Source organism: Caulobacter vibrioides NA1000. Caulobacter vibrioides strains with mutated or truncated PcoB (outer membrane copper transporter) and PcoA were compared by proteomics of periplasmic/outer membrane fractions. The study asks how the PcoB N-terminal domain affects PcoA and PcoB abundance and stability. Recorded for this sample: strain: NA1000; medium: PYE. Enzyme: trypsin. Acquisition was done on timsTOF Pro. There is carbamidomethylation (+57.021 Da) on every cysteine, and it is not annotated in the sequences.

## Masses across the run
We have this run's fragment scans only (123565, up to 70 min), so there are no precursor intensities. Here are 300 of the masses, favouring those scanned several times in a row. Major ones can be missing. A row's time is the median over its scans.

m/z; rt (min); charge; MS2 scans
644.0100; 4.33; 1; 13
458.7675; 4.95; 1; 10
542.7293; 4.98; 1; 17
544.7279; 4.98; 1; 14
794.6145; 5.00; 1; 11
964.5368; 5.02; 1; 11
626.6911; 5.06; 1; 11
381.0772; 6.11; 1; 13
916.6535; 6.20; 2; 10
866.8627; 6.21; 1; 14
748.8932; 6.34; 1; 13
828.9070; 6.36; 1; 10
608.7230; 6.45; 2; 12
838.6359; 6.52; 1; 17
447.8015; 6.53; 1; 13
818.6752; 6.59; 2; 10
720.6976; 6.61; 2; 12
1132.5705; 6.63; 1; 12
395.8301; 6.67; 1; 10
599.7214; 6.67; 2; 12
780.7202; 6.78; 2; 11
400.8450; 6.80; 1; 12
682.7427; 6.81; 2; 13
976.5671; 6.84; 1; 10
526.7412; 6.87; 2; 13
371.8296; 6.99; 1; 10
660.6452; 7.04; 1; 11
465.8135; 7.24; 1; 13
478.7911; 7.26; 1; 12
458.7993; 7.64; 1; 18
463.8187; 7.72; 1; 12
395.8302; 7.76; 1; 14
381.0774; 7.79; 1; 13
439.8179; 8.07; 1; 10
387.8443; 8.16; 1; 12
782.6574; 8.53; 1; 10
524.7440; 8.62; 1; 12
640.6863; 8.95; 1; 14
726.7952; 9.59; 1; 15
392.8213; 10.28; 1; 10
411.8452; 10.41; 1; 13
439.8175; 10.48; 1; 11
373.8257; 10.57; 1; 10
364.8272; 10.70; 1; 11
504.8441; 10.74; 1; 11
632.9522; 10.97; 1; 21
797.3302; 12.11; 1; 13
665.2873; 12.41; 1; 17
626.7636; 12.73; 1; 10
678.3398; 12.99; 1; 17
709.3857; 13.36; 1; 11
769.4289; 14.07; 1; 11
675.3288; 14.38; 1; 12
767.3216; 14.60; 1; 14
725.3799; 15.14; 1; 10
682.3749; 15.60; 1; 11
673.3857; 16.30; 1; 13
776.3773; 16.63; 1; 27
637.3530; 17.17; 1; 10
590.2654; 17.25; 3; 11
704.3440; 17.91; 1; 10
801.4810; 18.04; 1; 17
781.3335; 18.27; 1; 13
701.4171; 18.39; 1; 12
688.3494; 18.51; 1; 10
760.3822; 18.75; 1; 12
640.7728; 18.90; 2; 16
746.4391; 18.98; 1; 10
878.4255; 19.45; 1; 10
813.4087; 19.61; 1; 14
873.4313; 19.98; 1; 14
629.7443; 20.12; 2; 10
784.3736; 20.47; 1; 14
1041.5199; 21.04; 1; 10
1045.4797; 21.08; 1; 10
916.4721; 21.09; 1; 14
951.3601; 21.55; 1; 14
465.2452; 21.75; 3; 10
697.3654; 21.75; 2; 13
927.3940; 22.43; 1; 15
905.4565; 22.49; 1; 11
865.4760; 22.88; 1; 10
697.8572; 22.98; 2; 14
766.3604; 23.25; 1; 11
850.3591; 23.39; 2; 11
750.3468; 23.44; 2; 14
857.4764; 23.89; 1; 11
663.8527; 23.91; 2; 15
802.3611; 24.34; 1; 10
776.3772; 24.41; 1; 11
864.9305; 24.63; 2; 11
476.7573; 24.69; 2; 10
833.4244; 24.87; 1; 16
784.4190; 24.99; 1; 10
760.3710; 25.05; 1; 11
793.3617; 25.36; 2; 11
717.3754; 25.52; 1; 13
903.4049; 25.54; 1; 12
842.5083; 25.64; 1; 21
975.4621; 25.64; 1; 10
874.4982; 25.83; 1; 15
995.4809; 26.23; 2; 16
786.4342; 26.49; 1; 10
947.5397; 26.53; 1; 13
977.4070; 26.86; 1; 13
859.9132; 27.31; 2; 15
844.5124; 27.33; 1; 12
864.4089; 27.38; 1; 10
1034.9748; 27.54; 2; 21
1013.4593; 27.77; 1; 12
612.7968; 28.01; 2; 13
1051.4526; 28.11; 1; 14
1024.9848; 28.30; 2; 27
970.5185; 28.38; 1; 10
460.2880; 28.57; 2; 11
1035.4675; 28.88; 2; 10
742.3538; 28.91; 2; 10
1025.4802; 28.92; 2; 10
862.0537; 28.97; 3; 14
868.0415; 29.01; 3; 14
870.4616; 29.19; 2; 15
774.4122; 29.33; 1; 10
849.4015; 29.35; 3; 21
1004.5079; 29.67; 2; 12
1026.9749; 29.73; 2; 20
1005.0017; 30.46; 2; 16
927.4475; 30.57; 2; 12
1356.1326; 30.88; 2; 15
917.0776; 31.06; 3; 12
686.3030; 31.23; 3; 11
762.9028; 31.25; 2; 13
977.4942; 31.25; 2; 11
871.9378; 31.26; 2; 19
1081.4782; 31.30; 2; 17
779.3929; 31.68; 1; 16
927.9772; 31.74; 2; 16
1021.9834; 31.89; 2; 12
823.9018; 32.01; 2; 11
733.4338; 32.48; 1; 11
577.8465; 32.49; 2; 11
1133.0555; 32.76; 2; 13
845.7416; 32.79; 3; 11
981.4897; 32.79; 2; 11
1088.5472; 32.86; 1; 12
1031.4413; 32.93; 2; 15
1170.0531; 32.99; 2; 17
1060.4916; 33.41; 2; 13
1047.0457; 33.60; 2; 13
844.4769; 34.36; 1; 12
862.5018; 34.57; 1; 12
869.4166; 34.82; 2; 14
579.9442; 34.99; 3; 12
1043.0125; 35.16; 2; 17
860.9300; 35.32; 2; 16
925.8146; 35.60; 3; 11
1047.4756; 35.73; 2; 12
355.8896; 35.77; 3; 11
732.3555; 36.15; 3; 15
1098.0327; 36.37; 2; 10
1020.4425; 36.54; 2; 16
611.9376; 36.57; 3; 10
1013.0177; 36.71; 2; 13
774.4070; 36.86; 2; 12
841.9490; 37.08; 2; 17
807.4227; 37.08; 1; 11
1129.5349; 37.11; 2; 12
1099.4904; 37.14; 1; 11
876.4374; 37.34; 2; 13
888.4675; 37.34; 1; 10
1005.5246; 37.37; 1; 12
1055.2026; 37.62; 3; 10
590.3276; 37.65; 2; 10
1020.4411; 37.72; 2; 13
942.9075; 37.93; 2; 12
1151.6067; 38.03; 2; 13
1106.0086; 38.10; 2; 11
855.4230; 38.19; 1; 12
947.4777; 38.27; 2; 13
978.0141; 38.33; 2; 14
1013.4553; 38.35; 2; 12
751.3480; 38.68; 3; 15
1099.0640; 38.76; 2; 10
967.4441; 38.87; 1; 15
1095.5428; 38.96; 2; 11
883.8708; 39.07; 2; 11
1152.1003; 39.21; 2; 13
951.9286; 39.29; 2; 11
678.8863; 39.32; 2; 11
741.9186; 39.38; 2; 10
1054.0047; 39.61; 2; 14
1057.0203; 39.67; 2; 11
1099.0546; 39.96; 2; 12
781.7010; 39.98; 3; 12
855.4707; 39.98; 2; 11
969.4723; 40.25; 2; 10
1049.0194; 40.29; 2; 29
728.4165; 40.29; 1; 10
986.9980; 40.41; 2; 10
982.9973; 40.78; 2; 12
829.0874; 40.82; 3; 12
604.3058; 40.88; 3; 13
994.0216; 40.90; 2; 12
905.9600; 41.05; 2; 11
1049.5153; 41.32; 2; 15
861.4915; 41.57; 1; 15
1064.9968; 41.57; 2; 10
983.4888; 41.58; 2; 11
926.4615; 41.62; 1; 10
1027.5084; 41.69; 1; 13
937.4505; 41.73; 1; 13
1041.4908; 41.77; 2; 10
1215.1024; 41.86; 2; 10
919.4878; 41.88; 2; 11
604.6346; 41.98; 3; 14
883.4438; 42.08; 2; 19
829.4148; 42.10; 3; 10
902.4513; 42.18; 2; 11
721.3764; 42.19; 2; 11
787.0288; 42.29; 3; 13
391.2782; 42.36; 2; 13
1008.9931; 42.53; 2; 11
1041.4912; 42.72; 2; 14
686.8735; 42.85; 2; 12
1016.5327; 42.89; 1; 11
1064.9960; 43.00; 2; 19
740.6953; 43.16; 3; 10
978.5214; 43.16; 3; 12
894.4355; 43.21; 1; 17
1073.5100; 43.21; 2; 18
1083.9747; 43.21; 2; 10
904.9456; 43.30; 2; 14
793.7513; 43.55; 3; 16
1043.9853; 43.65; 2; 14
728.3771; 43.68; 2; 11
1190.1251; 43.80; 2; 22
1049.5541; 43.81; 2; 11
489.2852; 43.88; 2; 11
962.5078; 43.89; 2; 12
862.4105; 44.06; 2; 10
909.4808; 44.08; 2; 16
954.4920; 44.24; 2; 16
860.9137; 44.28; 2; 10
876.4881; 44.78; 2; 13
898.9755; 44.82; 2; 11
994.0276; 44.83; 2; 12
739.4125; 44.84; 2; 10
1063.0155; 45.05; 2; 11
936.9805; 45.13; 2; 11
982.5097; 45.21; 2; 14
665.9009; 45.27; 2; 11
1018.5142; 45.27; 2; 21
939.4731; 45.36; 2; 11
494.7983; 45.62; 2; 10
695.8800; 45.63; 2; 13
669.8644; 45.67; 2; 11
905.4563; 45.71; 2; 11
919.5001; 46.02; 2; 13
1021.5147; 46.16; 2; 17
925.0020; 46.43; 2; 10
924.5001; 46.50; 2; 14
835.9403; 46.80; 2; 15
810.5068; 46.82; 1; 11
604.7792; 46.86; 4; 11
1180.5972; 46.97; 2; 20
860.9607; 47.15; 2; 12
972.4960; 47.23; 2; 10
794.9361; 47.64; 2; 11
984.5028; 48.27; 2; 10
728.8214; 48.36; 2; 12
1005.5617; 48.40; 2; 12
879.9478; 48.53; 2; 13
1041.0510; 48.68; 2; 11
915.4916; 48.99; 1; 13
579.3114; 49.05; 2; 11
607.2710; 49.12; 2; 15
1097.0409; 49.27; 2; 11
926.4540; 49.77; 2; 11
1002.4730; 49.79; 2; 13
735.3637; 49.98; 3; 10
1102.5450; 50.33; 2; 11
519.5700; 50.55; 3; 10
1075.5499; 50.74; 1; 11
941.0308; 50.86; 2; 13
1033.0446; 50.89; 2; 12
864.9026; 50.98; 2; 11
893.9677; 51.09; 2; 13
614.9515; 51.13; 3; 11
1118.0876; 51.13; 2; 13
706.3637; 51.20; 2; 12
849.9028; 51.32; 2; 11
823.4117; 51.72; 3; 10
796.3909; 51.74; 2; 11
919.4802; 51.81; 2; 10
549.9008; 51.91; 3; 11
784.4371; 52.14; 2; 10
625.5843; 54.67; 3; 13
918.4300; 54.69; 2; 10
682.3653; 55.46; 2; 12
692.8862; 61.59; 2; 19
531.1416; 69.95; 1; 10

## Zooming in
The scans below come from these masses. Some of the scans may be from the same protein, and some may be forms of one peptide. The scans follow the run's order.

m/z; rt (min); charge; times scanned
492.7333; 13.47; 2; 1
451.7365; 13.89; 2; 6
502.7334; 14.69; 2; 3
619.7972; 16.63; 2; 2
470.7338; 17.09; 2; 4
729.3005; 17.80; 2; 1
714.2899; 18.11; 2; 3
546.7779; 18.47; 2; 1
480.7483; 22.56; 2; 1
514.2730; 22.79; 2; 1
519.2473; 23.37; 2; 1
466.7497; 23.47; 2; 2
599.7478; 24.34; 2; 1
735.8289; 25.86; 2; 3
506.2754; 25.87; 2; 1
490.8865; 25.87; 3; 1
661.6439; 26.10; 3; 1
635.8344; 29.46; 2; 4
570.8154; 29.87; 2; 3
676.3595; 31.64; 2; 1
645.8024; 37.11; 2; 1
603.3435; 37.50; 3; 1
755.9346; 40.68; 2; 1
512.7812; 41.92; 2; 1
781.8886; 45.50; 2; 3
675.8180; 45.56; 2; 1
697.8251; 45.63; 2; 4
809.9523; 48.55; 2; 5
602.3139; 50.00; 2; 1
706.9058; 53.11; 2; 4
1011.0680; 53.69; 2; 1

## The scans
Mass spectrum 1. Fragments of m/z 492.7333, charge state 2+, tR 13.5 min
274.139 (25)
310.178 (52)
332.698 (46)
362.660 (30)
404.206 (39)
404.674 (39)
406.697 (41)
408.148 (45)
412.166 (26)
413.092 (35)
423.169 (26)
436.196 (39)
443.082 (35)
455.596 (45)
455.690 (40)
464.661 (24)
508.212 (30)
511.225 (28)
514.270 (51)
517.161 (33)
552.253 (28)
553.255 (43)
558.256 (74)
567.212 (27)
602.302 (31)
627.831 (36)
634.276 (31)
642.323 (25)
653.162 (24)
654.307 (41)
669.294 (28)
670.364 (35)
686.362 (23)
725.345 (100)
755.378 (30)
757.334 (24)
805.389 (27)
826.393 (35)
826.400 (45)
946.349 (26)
Annotation: y2 +YK (310.178), y5 +GAD (553.255), y6 +T (654.307), y7 +A (725.345), y8 +T (826.393)
First choice: GTTATGADYK
Confidence: 99%

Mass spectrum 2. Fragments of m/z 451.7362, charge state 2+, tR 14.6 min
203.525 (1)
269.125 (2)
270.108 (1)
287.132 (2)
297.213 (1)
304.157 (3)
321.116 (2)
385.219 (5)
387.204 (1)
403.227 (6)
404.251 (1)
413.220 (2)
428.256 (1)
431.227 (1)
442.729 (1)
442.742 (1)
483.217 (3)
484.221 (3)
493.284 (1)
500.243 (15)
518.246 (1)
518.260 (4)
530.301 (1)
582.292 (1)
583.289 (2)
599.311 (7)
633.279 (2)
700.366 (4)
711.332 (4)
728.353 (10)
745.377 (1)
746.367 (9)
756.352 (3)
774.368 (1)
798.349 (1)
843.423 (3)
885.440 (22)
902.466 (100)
Annotation: y2 +ER (304.157), y3 +V (403.227), y4 +D (518.260), y5 +D (633.279), y6 +L (746.367), b3 +RLD (385.219), b4 +D (500.243), b5 +V (599.311), b6 +E (728.353), y2-NH3 (287.132), b4-NH3 (483.217), b6-NH3 (711.332), p-H2O++ (442.729), p (902.466)
First choice: RLDDVER
Confidence: 99%

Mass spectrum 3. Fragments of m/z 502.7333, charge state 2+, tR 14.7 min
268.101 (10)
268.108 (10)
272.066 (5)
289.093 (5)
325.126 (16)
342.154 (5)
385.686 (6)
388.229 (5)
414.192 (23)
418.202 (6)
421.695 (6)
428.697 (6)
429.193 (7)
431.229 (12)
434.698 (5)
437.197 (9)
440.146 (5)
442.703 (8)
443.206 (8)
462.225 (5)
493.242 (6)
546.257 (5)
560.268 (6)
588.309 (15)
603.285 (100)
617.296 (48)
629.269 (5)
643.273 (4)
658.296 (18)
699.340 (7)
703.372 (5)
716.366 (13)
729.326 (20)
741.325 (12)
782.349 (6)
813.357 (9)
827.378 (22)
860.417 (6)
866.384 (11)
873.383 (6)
Annotation: y3 +ENR (418.202), y5 +GL (588.309), y6 +Q (716.366), b3 +CGA (289.093), y6-NH3 (699.340), y7-NH3++ (385.686)
First choice: CGAQGLENR
Confidence: 65%

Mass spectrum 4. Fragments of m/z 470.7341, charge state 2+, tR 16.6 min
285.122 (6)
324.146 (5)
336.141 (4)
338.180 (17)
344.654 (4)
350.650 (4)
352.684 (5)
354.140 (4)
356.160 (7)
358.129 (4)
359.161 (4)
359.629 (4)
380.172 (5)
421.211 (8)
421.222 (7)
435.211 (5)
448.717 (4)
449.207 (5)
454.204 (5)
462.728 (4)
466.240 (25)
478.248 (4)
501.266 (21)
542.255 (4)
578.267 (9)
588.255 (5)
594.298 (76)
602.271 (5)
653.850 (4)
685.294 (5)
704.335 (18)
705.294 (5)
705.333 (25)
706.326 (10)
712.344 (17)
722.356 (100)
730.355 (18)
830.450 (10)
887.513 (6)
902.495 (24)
Annotation: y2 +YR (338.180), y3 +Q (466.240), y4 +Q (594.298), y5 +Q (722.356), y6++ +F (435.211), y5-NH3 (705.333)
First choice: AFQQQYR
Confidence: 99%

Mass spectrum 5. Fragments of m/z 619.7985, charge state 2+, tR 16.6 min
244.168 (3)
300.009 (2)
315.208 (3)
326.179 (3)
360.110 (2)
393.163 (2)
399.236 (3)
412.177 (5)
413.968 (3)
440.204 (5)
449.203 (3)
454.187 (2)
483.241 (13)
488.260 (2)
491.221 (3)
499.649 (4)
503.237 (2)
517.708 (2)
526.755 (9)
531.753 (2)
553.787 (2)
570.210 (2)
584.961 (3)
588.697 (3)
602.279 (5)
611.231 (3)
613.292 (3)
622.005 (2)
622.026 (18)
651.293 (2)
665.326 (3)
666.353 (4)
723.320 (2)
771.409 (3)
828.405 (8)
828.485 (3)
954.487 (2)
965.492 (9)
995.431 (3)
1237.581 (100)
Annotation: y2 +PK (244.168), y3 +A (315.208), y8 (771.409), y9 +G (828.405), y10 +H (965.492), y10++ (483.241), y11++ +S (526.755), b10 (995.431), b3-H2O (393.163), b9-NH3++ (454.187)
First choice: WSHGADNVGAPK
Confidence: 99%

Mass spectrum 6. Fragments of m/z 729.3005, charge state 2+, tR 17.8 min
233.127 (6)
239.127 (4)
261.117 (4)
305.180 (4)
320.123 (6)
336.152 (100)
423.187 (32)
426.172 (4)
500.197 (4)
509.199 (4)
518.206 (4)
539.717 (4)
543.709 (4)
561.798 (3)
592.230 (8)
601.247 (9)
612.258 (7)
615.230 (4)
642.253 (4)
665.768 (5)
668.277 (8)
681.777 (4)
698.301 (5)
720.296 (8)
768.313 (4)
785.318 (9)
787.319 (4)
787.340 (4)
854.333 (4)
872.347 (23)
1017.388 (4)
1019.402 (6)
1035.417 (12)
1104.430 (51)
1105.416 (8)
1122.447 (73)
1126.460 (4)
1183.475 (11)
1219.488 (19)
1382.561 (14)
Annotation: y3 +PYG (336.152), y4 +S (423.187), b5 (426.172), b9 (785.318), b10 +S (872.347), b11 +Y (1035.417), b11++ (518.206), b12 +S (1122.447), b13 +P (1219.488), b14 +Y (1382.561), b10-H2O (854.333), b11-H2O (1017.388), b11-H2O++ (509.199), b12-H2O (1104.430), b12-NH3 (1105.416), b13-H2O++ (601.247), p-H2O++ (720.296)
First choice: HGSGSGQSSSYSPYG
Confidence: 99%

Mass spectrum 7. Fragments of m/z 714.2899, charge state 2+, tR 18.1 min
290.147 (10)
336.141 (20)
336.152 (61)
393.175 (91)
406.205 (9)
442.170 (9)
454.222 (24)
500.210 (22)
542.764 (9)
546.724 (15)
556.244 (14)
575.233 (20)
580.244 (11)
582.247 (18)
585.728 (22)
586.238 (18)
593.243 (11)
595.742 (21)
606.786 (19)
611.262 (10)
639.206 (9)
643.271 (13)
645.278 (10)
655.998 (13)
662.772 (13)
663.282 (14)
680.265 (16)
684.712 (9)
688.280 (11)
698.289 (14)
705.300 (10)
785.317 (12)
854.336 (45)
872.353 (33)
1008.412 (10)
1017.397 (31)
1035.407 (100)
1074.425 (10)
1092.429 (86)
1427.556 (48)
Annotation: y3 +PYG (336.152), y4 +G (393.175), y5 +Y (556.244), y6 +S (643.271), b7 (611.262), b8 +S (698.289), b9 +S (785.317), b10 +S (872.353), b11 +Y (1035.407), b12 +G (1092.429), b12++ (546.724), b7-H2O (593.243), b8-H2O (680.265), b10-H2O (854.336), b11-H2O (1017.397), b12-H2O (1074.425), b13-H2O++ (586.238), p-H2O++ (705.300)
First choice: HGSGSGQSSSYGPYG
Confidence: 90%

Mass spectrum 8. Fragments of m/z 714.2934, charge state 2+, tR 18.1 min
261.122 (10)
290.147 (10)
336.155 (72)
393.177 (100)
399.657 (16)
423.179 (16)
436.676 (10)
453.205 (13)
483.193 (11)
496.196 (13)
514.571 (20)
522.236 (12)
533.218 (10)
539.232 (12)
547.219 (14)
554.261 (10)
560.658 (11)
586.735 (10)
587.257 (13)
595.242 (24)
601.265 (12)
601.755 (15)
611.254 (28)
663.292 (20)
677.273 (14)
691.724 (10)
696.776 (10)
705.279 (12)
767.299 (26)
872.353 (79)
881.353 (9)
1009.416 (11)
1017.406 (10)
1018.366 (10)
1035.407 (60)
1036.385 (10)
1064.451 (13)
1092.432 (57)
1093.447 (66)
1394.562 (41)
The same precursor as scan 7 and at about the same time. The peaks in common include that scan's b7, b10, b11, b12, y3 and y4.
Annotation: y3 +PYG (336.155), y4 +G (393.177), b6 (483.193), b7 +Q (611.254), b10 +SSS (872.353), b10++ (436.676), b11 +Y (1035.407), b12 +G (1092.432), b13++ +P (595.242), b9-H2O (767.299), b11-H2O (1017.406), b11-NH3 (1018.366), b13-NH3++ (586.735), p-H2O++ (705.279), int. PY (261.122)
First choice: HGSGSGQSSSYGPYG
Confidence: 90%

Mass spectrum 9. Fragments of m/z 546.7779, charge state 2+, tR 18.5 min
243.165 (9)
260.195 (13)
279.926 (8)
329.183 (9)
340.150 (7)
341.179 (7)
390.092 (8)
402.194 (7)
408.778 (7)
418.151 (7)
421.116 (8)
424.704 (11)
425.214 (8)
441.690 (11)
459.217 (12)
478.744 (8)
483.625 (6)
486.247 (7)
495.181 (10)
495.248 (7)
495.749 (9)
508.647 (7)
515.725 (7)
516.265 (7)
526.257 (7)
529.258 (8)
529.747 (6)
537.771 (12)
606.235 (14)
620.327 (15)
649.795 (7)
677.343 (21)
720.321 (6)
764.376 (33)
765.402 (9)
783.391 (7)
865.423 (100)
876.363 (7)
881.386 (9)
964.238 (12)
Annotation: y2 +IK (260.195), y6 (620.327), y7 +G (677.343), y8 +S (764.376), y9 +T (865.423), b3 +NIT (329.183), y9-NH3++ (424.704), b6-H2O (526.257), p-H2O++ (537.771)
First choice: NITSGASSDIK
Confidence: 99%

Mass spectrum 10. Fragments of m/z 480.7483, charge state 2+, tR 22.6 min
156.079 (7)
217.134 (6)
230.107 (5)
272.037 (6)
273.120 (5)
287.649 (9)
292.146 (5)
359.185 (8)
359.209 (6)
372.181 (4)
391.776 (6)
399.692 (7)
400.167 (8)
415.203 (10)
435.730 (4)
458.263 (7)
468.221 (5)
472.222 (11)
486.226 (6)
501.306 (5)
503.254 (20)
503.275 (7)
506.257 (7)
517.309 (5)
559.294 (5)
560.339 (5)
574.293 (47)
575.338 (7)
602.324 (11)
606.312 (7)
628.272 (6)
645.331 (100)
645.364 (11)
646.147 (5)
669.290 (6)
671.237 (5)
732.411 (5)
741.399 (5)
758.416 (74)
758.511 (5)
Annotation: y4 (503.254), y5 +A (574.293), y5++ (287.649), y6 +A (645.331), y7 +L (758.416), y2-NH3 (273.120), y3-NH3 (372.181), y4-NH3 (486.226), y7-NH3 (741.399)
First choice: AMLAANVDR
Confidence: 99%

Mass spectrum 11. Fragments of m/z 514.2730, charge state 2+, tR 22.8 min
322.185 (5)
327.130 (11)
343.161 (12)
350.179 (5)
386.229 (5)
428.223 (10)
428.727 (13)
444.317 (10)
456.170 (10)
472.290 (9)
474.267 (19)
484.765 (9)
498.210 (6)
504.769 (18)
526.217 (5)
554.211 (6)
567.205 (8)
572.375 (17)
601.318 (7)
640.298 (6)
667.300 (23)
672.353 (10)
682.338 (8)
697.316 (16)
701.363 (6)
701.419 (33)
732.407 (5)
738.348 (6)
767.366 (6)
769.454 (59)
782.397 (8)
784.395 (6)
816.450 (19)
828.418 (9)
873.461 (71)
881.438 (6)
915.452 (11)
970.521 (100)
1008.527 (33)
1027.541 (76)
Annotation: y4 (444.317), y5 +Q (572.375), y6 +E (701.419), y7 +D (816.450), y8 +G (873.461), y9 +P (970.521), b4 (327.130), b5 +E (456.170), b7 +QL (697.316), b9 +LA (881.438), y8-NH3++ (428.727), b6-NH3 (567.205), p (1027.541), int. PGDEQL (640.298)
First choice: GPGDEQLLAK
Confidence: 99%

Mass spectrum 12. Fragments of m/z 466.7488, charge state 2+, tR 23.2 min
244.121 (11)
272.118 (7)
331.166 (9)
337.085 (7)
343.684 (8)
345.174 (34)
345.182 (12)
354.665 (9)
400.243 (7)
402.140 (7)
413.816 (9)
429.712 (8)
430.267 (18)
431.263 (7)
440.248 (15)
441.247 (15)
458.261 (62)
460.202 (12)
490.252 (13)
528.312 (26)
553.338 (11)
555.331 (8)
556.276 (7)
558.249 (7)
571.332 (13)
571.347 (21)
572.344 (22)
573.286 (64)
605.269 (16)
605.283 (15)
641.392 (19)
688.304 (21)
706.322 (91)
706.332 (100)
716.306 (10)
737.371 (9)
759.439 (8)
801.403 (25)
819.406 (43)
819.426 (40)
Annotation: y4 (490.252), y5 +D (605.283), y6 +T (706.322), y7 +L (819.406), b5 (571.347), y6-H2O (688.304), y7-H2O (801.403), b5-H2O (553.338), int. LTDK (458.261)
First choice: ILTDKIDD
Confidence: 99%

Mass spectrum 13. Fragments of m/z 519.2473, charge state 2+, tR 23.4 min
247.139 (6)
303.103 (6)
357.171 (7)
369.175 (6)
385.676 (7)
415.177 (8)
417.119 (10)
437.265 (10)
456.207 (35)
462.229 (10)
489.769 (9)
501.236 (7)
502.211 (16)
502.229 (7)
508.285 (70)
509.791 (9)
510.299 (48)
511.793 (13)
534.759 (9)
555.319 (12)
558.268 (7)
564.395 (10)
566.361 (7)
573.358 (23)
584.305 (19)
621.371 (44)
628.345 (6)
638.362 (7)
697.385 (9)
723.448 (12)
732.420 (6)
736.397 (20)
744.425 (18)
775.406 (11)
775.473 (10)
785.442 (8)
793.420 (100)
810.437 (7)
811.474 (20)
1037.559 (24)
Annotation: y4 (508.285), y5 +I (621.371), y6 +D (736.397), y7 +G (793.420), y7-H2O (775.406)
First choice: DEGDIAYVR
Confidence: 99%

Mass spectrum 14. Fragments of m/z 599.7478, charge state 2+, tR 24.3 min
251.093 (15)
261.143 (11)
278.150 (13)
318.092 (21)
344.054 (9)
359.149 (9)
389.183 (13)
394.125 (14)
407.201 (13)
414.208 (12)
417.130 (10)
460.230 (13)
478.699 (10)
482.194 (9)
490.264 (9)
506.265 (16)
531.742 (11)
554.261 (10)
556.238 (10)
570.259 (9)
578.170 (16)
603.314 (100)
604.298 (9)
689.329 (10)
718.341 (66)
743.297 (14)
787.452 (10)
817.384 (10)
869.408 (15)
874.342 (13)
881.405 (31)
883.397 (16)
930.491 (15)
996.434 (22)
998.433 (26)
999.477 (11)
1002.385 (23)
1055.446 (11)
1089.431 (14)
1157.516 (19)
Annotation: y2 +MK (278.150), y3 +E (407.201), y4 +V (506.265), y5 +P (603.314), y6 +D (718.341), y7 +Y (881.405), y8 +D (996.434), y9++ +D (556.238), b3 +SDD (318.092), y3-H2O (389.183), b5-H2O (578.170), int. DDY (394.125)
First choice: SDDYDPVEMK
Confidence: 99%

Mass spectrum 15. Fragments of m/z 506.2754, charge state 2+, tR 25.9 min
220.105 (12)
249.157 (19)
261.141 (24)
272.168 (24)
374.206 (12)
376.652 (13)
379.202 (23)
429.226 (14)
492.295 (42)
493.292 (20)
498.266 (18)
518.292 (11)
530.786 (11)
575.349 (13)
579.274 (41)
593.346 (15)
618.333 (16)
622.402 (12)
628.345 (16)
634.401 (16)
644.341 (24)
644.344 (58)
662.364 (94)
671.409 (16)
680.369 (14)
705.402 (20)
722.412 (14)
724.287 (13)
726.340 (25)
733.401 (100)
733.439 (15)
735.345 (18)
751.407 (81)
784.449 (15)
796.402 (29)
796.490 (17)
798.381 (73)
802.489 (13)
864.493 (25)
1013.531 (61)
Annotation: y2 +IE (261.141), b4 (379.202), b5 +I (492.295), b6 +T (593.346), b7 +S (680.369), b8 +A (751.407), b9 +I (864.493), b7-H2O (662.364), b8-H2O (733.401)
First choice: VHAAITSAIE
Confidence: 99%

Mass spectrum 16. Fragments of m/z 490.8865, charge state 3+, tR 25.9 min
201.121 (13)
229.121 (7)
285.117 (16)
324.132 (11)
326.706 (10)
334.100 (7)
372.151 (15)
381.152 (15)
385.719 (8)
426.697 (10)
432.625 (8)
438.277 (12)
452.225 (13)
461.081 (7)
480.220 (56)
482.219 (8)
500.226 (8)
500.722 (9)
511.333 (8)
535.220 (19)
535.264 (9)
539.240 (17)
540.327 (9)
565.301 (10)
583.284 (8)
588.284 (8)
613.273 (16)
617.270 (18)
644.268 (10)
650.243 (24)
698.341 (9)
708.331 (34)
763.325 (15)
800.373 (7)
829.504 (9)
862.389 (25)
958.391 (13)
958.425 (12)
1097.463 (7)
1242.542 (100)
Annotation: y2 +HE (285.117), y3 +S (372.151), y4 +Y (535.220), y5 +D (650.243), y6 +I (763.325), y7 +V (862.389), y8++ +H (500.226), y11 +GAD (1242.542), b2 +DL (229.121), b7 (708.331), a2 (201.121), int. ADH (324.132), int. GADH (381.152)
First choice: DLGADHVIDYSHE
Confidence: 99%

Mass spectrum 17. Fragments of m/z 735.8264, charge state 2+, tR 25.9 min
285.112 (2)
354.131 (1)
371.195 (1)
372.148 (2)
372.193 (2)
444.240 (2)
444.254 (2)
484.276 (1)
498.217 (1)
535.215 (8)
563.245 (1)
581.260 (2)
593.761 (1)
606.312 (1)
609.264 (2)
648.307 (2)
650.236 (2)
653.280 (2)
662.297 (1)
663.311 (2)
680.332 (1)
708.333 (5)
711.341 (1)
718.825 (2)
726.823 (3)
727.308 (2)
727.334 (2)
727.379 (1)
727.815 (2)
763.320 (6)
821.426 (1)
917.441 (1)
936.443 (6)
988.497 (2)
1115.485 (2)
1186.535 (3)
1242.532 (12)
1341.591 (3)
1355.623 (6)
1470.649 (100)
The same neutral mass as scan 16, at another charge and at about the same time. Shared peaks include scan 16's b7, y3, y4, y5, y6 and y11.
Annotation: y3 +SHE (372.148), y4 +Y (535.215), y5 +D (650.236), y6 +I (763.320), y11 (1242.532), y12 +L (1355.623), b6 (609.264), b7 +V (708.333), b8 +I (821.426), b9 +D (936.443), b11 +YS (1186.535), b11++ (593.761), b12++ +H (662.297), a7 (680.332), p-H2O++ (726.823), p-NH3++ (727.308), p (1470.649), p-NH3++ isotope (727.815)
First choice: DLGADHVIDYSHE
Confidence: 99%

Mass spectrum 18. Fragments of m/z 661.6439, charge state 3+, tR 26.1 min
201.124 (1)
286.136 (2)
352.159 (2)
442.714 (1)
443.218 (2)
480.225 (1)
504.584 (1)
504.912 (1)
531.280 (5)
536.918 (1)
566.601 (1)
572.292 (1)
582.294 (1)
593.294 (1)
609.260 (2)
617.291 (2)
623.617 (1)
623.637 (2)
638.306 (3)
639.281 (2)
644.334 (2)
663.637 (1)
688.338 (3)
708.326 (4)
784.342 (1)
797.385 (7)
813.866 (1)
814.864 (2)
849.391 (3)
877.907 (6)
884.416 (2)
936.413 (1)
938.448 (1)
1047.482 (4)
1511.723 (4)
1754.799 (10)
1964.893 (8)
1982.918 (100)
Compared with scan 17, the neutral mass is about 512.27 Da heavier. Recurring here: that scan's b6 and b7. Shifted by that mass: that scan's y3 to 884.416 (y8 here), y4 to 1047.482 (y9 here), y11 to 1754.799 (y16 here).
Annotation: y5 (531.280), y7 +HE (797.385), y8 +S (884.416), y8++ (442.714), y9 +Y (1047.482), y11++ +ID (638.306), y13 +HV (1511.723), y14++ +D (813.866), y15++ +A (849.391), y15+++ (566.601), y16 +G (1754.799), y16++ (877.907), b3 +DLG (286.136), b6 +ADH (609.260), b7 +V (708.326), b14++ (784.342), a2 (201.124), p (1982.918), int. DHV (352.159)
First choice: DLGADHVIDYSHEDVAAR
Confidence: 99%

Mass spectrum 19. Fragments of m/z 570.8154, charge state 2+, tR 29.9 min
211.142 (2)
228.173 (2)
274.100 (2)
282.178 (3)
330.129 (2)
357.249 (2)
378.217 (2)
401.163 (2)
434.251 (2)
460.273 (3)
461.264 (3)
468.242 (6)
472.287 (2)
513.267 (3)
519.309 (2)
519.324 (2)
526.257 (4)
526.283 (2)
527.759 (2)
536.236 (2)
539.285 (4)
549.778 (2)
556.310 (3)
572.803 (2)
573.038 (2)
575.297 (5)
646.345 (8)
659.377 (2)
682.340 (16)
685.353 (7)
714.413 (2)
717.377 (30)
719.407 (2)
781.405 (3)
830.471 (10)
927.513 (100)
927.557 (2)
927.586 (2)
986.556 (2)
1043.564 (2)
Annotation: y4 (460.273), y5 +D (575.297), y6 +A (646.345), y7 +A (717.377), y8 +L (830.471), y9 +P (927.513), y2-H2O (228.173), int. PL (211.142), int. PLA (282.178), int. DVD (330.129), int. ADVD (401.163), int. PLAAD (468.242)
First choice: NVPLAADVDVK
Confidence: 99%

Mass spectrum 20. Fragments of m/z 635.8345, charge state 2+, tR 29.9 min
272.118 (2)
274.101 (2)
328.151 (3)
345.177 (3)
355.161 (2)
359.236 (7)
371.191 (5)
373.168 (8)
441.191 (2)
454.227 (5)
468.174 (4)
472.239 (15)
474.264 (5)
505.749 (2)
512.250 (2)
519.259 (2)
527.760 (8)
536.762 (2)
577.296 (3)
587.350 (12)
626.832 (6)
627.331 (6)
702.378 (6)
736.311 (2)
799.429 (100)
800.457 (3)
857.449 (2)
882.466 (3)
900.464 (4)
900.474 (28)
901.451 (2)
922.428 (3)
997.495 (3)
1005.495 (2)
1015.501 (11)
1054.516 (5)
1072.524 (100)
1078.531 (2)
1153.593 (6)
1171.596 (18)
Annotation: y3 +IAR (359.236), y4 +D (474.264), y5 +L (587.350), y6 +D (702.378), y7 +P (799.429), y8 +T (900.474), y9 +D (1015.501), y10 +G (1072.524), y10++ (536.762), y11 +V (1171.596), b4 (371.191), b5 +T (472.239), y8-H2O (882.466), y9-H2O (997.495), y10-H2O (1054.516), y10-H2O++ (527.760), y11-H2O (1153.593), y11-H2O++ (577.296), b5-H2O (454.227), b11-H2O (1078.531), p-H2O++ (626.832), int. GDT (274.101), int. VGDT (373.168), p-H2O++ isotope (627.331)
First choice: VVGDTPDLDIAR
Confidence: 99%

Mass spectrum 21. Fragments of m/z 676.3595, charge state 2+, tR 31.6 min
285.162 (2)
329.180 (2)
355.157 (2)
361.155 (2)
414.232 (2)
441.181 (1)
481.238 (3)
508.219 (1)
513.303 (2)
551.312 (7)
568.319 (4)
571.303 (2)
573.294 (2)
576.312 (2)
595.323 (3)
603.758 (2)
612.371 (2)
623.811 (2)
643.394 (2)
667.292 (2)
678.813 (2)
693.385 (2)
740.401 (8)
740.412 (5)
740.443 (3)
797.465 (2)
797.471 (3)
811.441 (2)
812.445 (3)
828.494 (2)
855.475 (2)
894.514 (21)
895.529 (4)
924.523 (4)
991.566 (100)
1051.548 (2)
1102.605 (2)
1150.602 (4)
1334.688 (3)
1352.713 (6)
Annotation: y6 (643.394), y7 +P (740.443), y8 +G (797.465), y9 +P (894.514), y10 +P (991.566), b3 +MTQ (361.155), y11-NH3 (1102.605), b4-NH3 (441.181), int. PPGPLN (576.312)
First choice: MTQPPGPLNGLAR
Confidence: 90%

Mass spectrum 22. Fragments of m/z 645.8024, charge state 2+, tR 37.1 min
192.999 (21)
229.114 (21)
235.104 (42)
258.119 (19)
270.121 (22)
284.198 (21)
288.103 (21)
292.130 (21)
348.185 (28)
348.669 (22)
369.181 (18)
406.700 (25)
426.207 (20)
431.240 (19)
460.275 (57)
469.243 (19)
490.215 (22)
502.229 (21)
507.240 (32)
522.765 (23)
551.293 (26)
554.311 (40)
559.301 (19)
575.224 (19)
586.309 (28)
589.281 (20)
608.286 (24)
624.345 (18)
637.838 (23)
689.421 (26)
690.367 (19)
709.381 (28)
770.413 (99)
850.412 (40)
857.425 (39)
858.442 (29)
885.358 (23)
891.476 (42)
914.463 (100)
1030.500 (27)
Annotation: y4 (460.275), y6 +FY (770.413), y7 +S (857.425), y8 +G (914.463), y11-H2O++ (608.286), int. GSF (292.130)
First choice: GGFDGSFYALEK
Confidence: 90%

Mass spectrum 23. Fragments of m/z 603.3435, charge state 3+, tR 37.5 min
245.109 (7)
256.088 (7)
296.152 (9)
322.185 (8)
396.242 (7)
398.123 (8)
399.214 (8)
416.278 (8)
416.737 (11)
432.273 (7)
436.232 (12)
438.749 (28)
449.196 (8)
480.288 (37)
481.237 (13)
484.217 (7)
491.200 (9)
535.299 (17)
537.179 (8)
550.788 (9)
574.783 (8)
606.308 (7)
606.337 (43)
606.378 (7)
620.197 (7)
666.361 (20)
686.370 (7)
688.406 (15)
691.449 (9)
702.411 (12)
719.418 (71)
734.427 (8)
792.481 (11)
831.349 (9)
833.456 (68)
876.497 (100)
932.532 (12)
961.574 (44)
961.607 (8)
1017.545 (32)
Annotation: y4 (480.288), y6 +AD (666.361), y8 +PL (876.497), y8++ (438.749), b5 (436.232), b6 +V (535.299), b7 +A (606.337), b8 +L (719.418), b9 +N (833.456), b10 +V (932.532), y14-H2O++ (734.427), int. HAI (322.185)
First choice: GGHAIVALNVPLADPVHK
Confidence: 90%

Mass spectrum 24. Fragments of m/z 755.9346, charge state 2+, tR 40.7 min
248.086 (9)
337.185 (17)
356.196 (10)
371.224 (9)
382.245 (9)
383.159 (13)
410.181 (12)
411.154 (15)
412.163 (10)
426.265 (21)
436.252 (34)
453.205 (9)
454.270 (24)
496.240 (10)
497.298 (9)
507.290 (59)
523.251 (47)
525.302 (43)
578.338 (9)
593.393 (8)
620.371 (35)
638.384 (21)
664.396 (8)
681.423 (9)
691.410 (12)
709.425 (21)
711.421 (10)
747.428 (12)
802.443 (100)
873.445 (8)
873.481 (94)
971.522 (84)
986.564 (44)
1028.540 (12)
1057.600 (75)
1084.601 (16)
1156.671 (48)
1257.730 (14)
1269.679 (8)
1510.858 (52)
Annotation: y8 (802.443), y9 +A (873.481), y10 +I (986.564), y11 +A (1057.600), y12 +V (1156.671), b5 (454.270), b6 +A (525.302), b7 +I (638.384), b8 +A (709.425), b4-H2O (337.185), b5-H2O (436.252), b6-H2O (507.290), b7-H2O (620.371), b8-H2O (691.410), p (1510.858)
First choice: GPVTVAIAPYAGGPLK
Confidence: 90%

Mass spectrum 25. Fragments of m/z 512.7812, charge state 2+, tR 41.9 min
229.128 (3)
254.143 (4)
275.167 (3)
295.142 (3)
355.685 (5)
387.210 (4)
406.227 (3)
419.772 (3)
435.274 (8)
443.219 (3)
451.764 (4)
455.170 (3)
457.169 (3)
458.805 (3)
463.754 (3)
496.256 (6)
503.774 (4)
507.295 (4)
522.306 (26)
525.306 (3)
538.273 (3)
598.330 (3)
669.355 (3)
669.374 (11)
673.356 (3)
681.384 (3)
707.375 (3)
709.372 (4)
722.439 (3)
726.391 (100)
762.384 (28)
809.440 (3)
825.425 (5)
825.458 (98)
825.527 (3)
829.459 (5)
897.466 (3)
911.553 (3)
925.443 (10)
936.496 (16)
Annotation: y3 +FLR (435.274), y4 +S (522.306), y5 +F (669.374), y6 +G (726.391), y7 +V (825.458), y6-NH3 (709.372), y8-NH3 (936.496), p-H2O++ (503.774)
First choice: AQVGFSFLR
Confidence: 99%

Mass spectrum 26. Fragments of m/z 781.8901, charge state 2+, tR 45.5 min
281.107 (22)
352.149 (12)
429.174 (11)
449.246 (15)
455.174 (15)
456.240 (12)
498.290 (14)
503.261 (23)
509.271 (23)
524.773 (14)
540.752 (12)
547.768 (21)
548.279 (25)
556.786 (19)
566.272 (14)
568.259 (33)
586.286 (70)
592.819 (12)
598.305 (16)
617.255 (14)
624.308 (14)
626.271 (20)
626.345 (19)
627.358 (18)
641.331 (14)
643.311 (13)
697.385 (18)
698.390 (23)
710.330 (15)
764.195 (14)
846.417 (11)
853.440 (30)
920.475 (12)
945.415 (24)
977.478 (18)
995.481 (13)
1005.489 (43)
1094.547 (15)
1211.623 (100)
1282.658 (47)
Annotation: y3 +AFD (352.149), y7 (710.330), y9 +PI (920.475), y10 +G (977.478), b6 (586.286), b7 +G (643.311), b9 +PI (853.440), b13 (1211.623), b14 +A (1282.658), b7-NH3 (626.271), b12-H2O (1094.547)
First choice: ISNDGVGPITSAVAFD
Confidence: 85%

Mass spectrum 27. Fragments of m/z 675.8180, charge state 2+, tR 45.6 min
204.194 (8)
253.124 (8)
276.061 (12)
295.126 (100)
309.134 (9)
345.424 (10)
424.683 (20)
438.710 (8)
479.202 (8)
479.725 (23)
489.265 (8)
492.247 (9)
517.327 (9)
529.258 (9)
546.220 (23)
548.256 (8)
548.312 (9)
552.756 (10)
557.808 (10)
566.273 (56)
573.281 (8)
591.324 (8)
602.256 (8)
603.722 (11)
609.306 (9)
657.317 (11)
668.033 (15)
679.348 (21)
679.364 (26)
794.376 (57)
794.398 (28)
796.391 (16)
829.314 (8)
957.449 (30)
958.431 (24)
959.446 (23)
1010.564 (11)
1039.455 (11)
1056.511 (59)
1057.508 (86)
Annotation: y2 +FE (295.126), b3 +HGN (309.134), b6 +TGV (566.273), b7 +L (679.348), b8 +D (794.376), b9 +Y (957.449), b10 +V (1056.511), b6-H2O (548.256)
First choice: HGNTGVLDYVFE
Confidence: 99%

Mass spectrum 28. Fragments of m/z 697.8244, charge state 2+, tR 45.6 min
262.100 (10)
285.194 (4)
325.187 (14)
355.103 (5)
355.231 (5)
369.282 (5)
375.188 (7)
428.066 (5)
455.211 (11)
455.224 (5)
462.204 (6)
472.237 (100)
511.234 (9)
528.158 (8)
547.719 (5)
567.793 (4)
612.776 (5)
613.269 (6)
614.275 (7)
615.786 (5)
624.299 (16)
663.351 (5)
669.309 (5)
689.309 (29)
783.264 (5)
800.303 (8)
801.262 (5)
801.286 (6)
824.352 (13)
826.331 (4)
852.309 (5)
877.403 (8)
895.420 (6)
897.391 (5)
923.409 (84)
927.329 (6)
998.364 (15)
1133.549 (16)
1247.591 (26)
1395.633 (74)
Annotation: -
First choice: unknown

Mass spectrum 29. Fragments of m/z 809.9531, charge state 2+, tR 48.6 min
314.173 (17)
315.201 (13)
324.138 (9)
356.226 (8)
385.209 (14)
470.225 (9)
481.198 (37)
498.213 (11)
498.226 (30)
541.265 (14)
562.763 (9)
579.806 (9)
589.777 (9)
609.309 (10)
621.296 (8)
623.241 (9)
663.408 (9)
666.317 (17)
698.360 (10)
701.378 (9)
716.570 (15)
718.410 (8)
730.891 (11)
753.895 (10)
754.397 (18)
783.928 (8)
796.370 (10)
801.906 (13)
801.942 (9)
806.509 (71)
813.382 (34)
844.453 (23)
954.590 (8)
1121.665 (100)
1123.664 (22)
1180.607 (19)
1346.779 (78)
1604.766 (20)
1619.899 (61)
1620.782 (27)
Annotation: y3 +APK (315.201), y8 (806.509), y11 +PAF (1121.665), y14 +GPA (1346.779), b6 (498.226), b8 +PA (666.317), b9 +F (813.382), b6-NH3 (481.198)
First choice: NASGPAPAFPPLALAPK
Confidence: 85%

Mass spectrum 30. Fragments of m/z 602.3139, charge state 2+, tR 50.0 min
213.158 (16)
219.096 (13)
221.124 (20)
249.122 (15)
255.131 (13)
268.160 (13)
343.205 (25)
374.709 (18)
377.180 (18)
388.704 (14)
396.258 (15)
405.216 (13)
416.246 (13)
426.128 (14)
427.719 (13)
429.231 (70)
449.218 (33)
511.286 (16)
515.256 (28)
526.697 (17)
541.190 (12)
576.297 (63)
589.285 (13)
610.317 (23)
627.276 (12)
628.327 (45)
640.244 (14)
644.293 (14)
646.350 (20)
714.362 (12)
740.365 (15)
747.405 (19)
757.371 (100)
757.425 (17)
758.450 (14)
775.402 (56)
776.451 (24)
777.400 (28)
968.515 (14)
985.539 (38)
Annotation: y2 +AE (219.096), y4 +PL (429.231), y5 +F (576.297), b6 (628.327), b7 +F (775.402), b9 +PL (985.539), b6-H2O (610.317), b9-NH3 (968.515), a7 (747.405), int. QTF (377.180)
First choice: IDIGQTFPLAE
Confidence: 55%

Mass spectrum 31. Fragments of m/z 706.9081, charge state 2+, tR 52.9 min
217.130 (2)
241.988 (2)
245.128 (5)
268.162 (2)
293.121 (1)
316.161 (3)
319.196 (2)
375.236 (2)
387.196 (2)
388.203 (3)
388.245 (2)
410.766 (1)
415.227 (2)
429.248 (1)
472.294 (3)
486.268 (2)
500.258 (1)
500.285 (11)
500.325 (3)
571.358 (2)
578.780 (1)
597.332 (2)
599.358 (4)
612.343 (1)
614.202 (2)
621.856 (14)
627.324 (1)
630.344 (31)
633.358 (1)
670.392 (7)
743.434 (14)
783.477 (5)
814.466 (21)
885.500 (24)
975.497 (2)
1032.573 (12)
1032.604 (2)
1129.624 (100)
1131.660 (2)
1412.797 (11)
Annotation: y3 +TAK (319.196), y6 +PVD (630.344), y7 +I (743.434), y8 +A (814.466), y9 +A (885.500), y10 +F (1032.573), y11 +P (1129.624), y12++ +L (621.856), b6 (599.358), b7 +A (670.392), b8 +I (783.477), y6-H2O (612.343), a6 (571.358), int. PF (245.128), int. LPFA (429.248), int. PFAAI (500.285)
First choice: LGLPFAAIPVDTAK
Confidence: 99%

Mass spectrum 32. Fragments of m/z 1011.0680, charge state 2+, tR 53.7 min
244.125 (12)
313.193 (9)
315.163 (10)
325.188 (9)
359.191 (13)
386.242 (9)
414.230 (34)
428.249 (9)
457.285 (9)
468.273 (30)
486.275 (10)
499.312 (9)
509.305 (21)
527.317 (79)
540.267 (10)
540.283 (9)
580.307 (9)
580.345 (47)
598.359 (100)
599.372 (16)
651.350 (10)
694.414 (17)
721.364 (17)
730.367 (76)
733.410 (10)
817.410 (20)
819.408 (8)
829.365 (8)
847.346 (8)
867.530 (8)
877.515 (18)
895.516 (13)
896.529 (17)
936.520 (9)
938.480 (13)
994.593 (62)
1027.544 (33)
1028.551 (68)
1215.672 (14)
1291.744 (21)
Annotation: y9 (730.367), y10 +S (817.410), y12 +PL (1027.544), b3 +AAT (244.125), b4 +A (315.163), b5 +V (414.230), b6 +I (527.317), b7 +A (598.359), b10 +PSL (895.516), b11 +V (994.593), b14 +PLS (1291.744), y4-H2O (359.191), b6-H2O (509.305), b7-H2O (580.345), b10-H2O (877.515)
First choice: AATAVIAPSLVPLSPGAGASVTA
Confidence: 90%

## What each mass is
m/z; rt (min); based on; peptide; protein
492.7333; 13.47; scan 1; GTTATGADYK; Glutathione S-transferase (A0A0H3CAN7)
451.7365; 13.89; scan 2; RLDDVER; Glutathione S-transferase (A0A0H3CAN7)
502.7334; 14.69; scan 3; CGAQGLENR (uncertain); Beta/gamma crystallin family protein (A0A0H3C6F3), if the peptide is right
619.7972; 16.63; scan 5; WSHGADNVGAPK; Di-/tripeptide transporter (A0A0H3CBT4)
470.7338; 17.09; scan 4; AFQQQYR; EcsC family protein (A0A0H3CAB3)
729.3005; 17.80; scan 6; HGSGSGQSSSYSPYG; HRNR of Homo sapiens, a contaminant
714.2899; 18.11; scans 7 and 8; HGSGSGQSSSYGPYG; HRNR of Homo sapiens, a contaminant
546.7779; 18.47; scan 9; NITSGASSDIK; ftsH
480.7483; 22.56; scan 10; AMLAANVDR; Coenzyme Q-binding protein (A0A0H3C8V5)
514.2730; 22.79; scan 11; GPGDEQLLAK; DUF1131 domain-containing protein (A0A0H3C558)
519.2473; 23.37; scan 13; DEGDIAYVR; DUF1131 domain-containing protein (A0A0H3C558)
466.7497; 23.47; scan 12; ILTDKIDD; ftsH
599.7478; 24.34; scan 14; SDDYDPVEMK; ctpA
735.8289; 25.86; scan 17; DLGADHVIDYSHE; qor
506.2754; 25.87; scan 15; VHAAITSAIE; EcsC family protein (A0A0H3CAB3)
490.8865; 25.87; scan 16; DLGADHVIDYSHE; qor
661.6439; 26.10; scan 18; DLGADHVIDYSHEDVAAR; qor
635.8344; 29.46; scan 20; VVGDTPDLDIAR; Beta/gamma crystallin family protein (A0A0H3C6F3)
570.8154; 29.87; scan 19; NVPLAADVDVK; ftsH
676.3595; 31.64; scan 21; MTQPPGPLNGLAR; EcsC family protein (A0A0H3CAB3)
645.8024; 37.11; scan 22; GGFDGSFYALEK; ctpA
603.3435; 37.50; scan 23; GGHAIVALNVPLADPVHK; ftsH
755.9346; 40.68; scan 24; GPVTVAIAPYAGGPLK; DUF1131 domain-containing protein (A0A0H3C558)
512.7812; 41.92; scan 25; AQVGFSFLR; Coenzyme Q-binding protein (A0A0H3C8V5)
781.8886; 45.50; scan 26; ISNDGVGPITSAVAFD; DUF1131 domain-containing protein (A0A0H3C558)
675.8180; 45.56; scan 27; HGNTGVLDYVFE; ctpA
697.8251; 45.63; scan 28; unlabelled; -
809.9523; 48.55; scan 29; NASGPAPAFPPLALAPK; qor
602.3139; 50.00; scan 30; IDIGQTFPLAE (uncertain); qor, if the peptide is right
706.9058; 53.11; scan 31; LGLPFAAIPVDTAK; Glutathione S-transferase (A0A0H3CAN7)
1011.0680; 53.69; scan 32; AATAVIAPSLVPLSPGAGASVTA; ftsH

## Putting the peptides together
- Scans 1, 2 and 31: 3 peptides of Glutathione S-transferase (CCNA_03068, A0A0H3CAN7). These scans cover residues 21-44 and 133-139 of its 209 residues.
- Scans 4, 15 and 21: 3 peptides of EcsC family protein (CCNA_01786, A0A0H3CAB3). These scans cover residues 14-26, 40-49 and 180-186 of its 246 residues.
- Scans 6, 7 and 8: 2 peptides of Hornerin (HRNR, Q86YZ3, Homo sapiens), a common contaminant. These scans cover residues 1484-1498 and 1954-1968 of its 2850 residues.
- Scans 9, 12, 19, 23 and 32: 5 peptides of ATP-dependent zinc metalloprotease FtsH (ftsH, B8H444). These scans cover residues 336-346, 415-432, 483-493, 562-569 and 604-626 of its 626 residues.
- Scans 10 and 25: 2 peptides of Coenzyme Q-binding protein (CCNA_01810, A0A0H3C8V5). These scans cover residues 55-63 and 121-129 of its 148 residues.
- Scans 11, 13, 24 and 26: 4 peptides of DUF1131 domain-containing protein (CCNA_00058, A0A0H3C558). These scans cover residues 35-66, 111-119 and 127-136 of its 210 residues.
- Scans 14, 22 and 27: 3 peptides of Protein tyrosine phosphatase CtpA (ctpA, A0A0H3C5L5). These scans cover residues 68-79, 162-173 and 192-201 of its 221 residues.
- Scans 16, 17, 18 and 29: 3 peptides of Quinone oxidoreductase (qor, A0A0H3CEK4). These scans cover residues 180-197 and 237-253 of its 321 residues. Scan 30 may belong here too.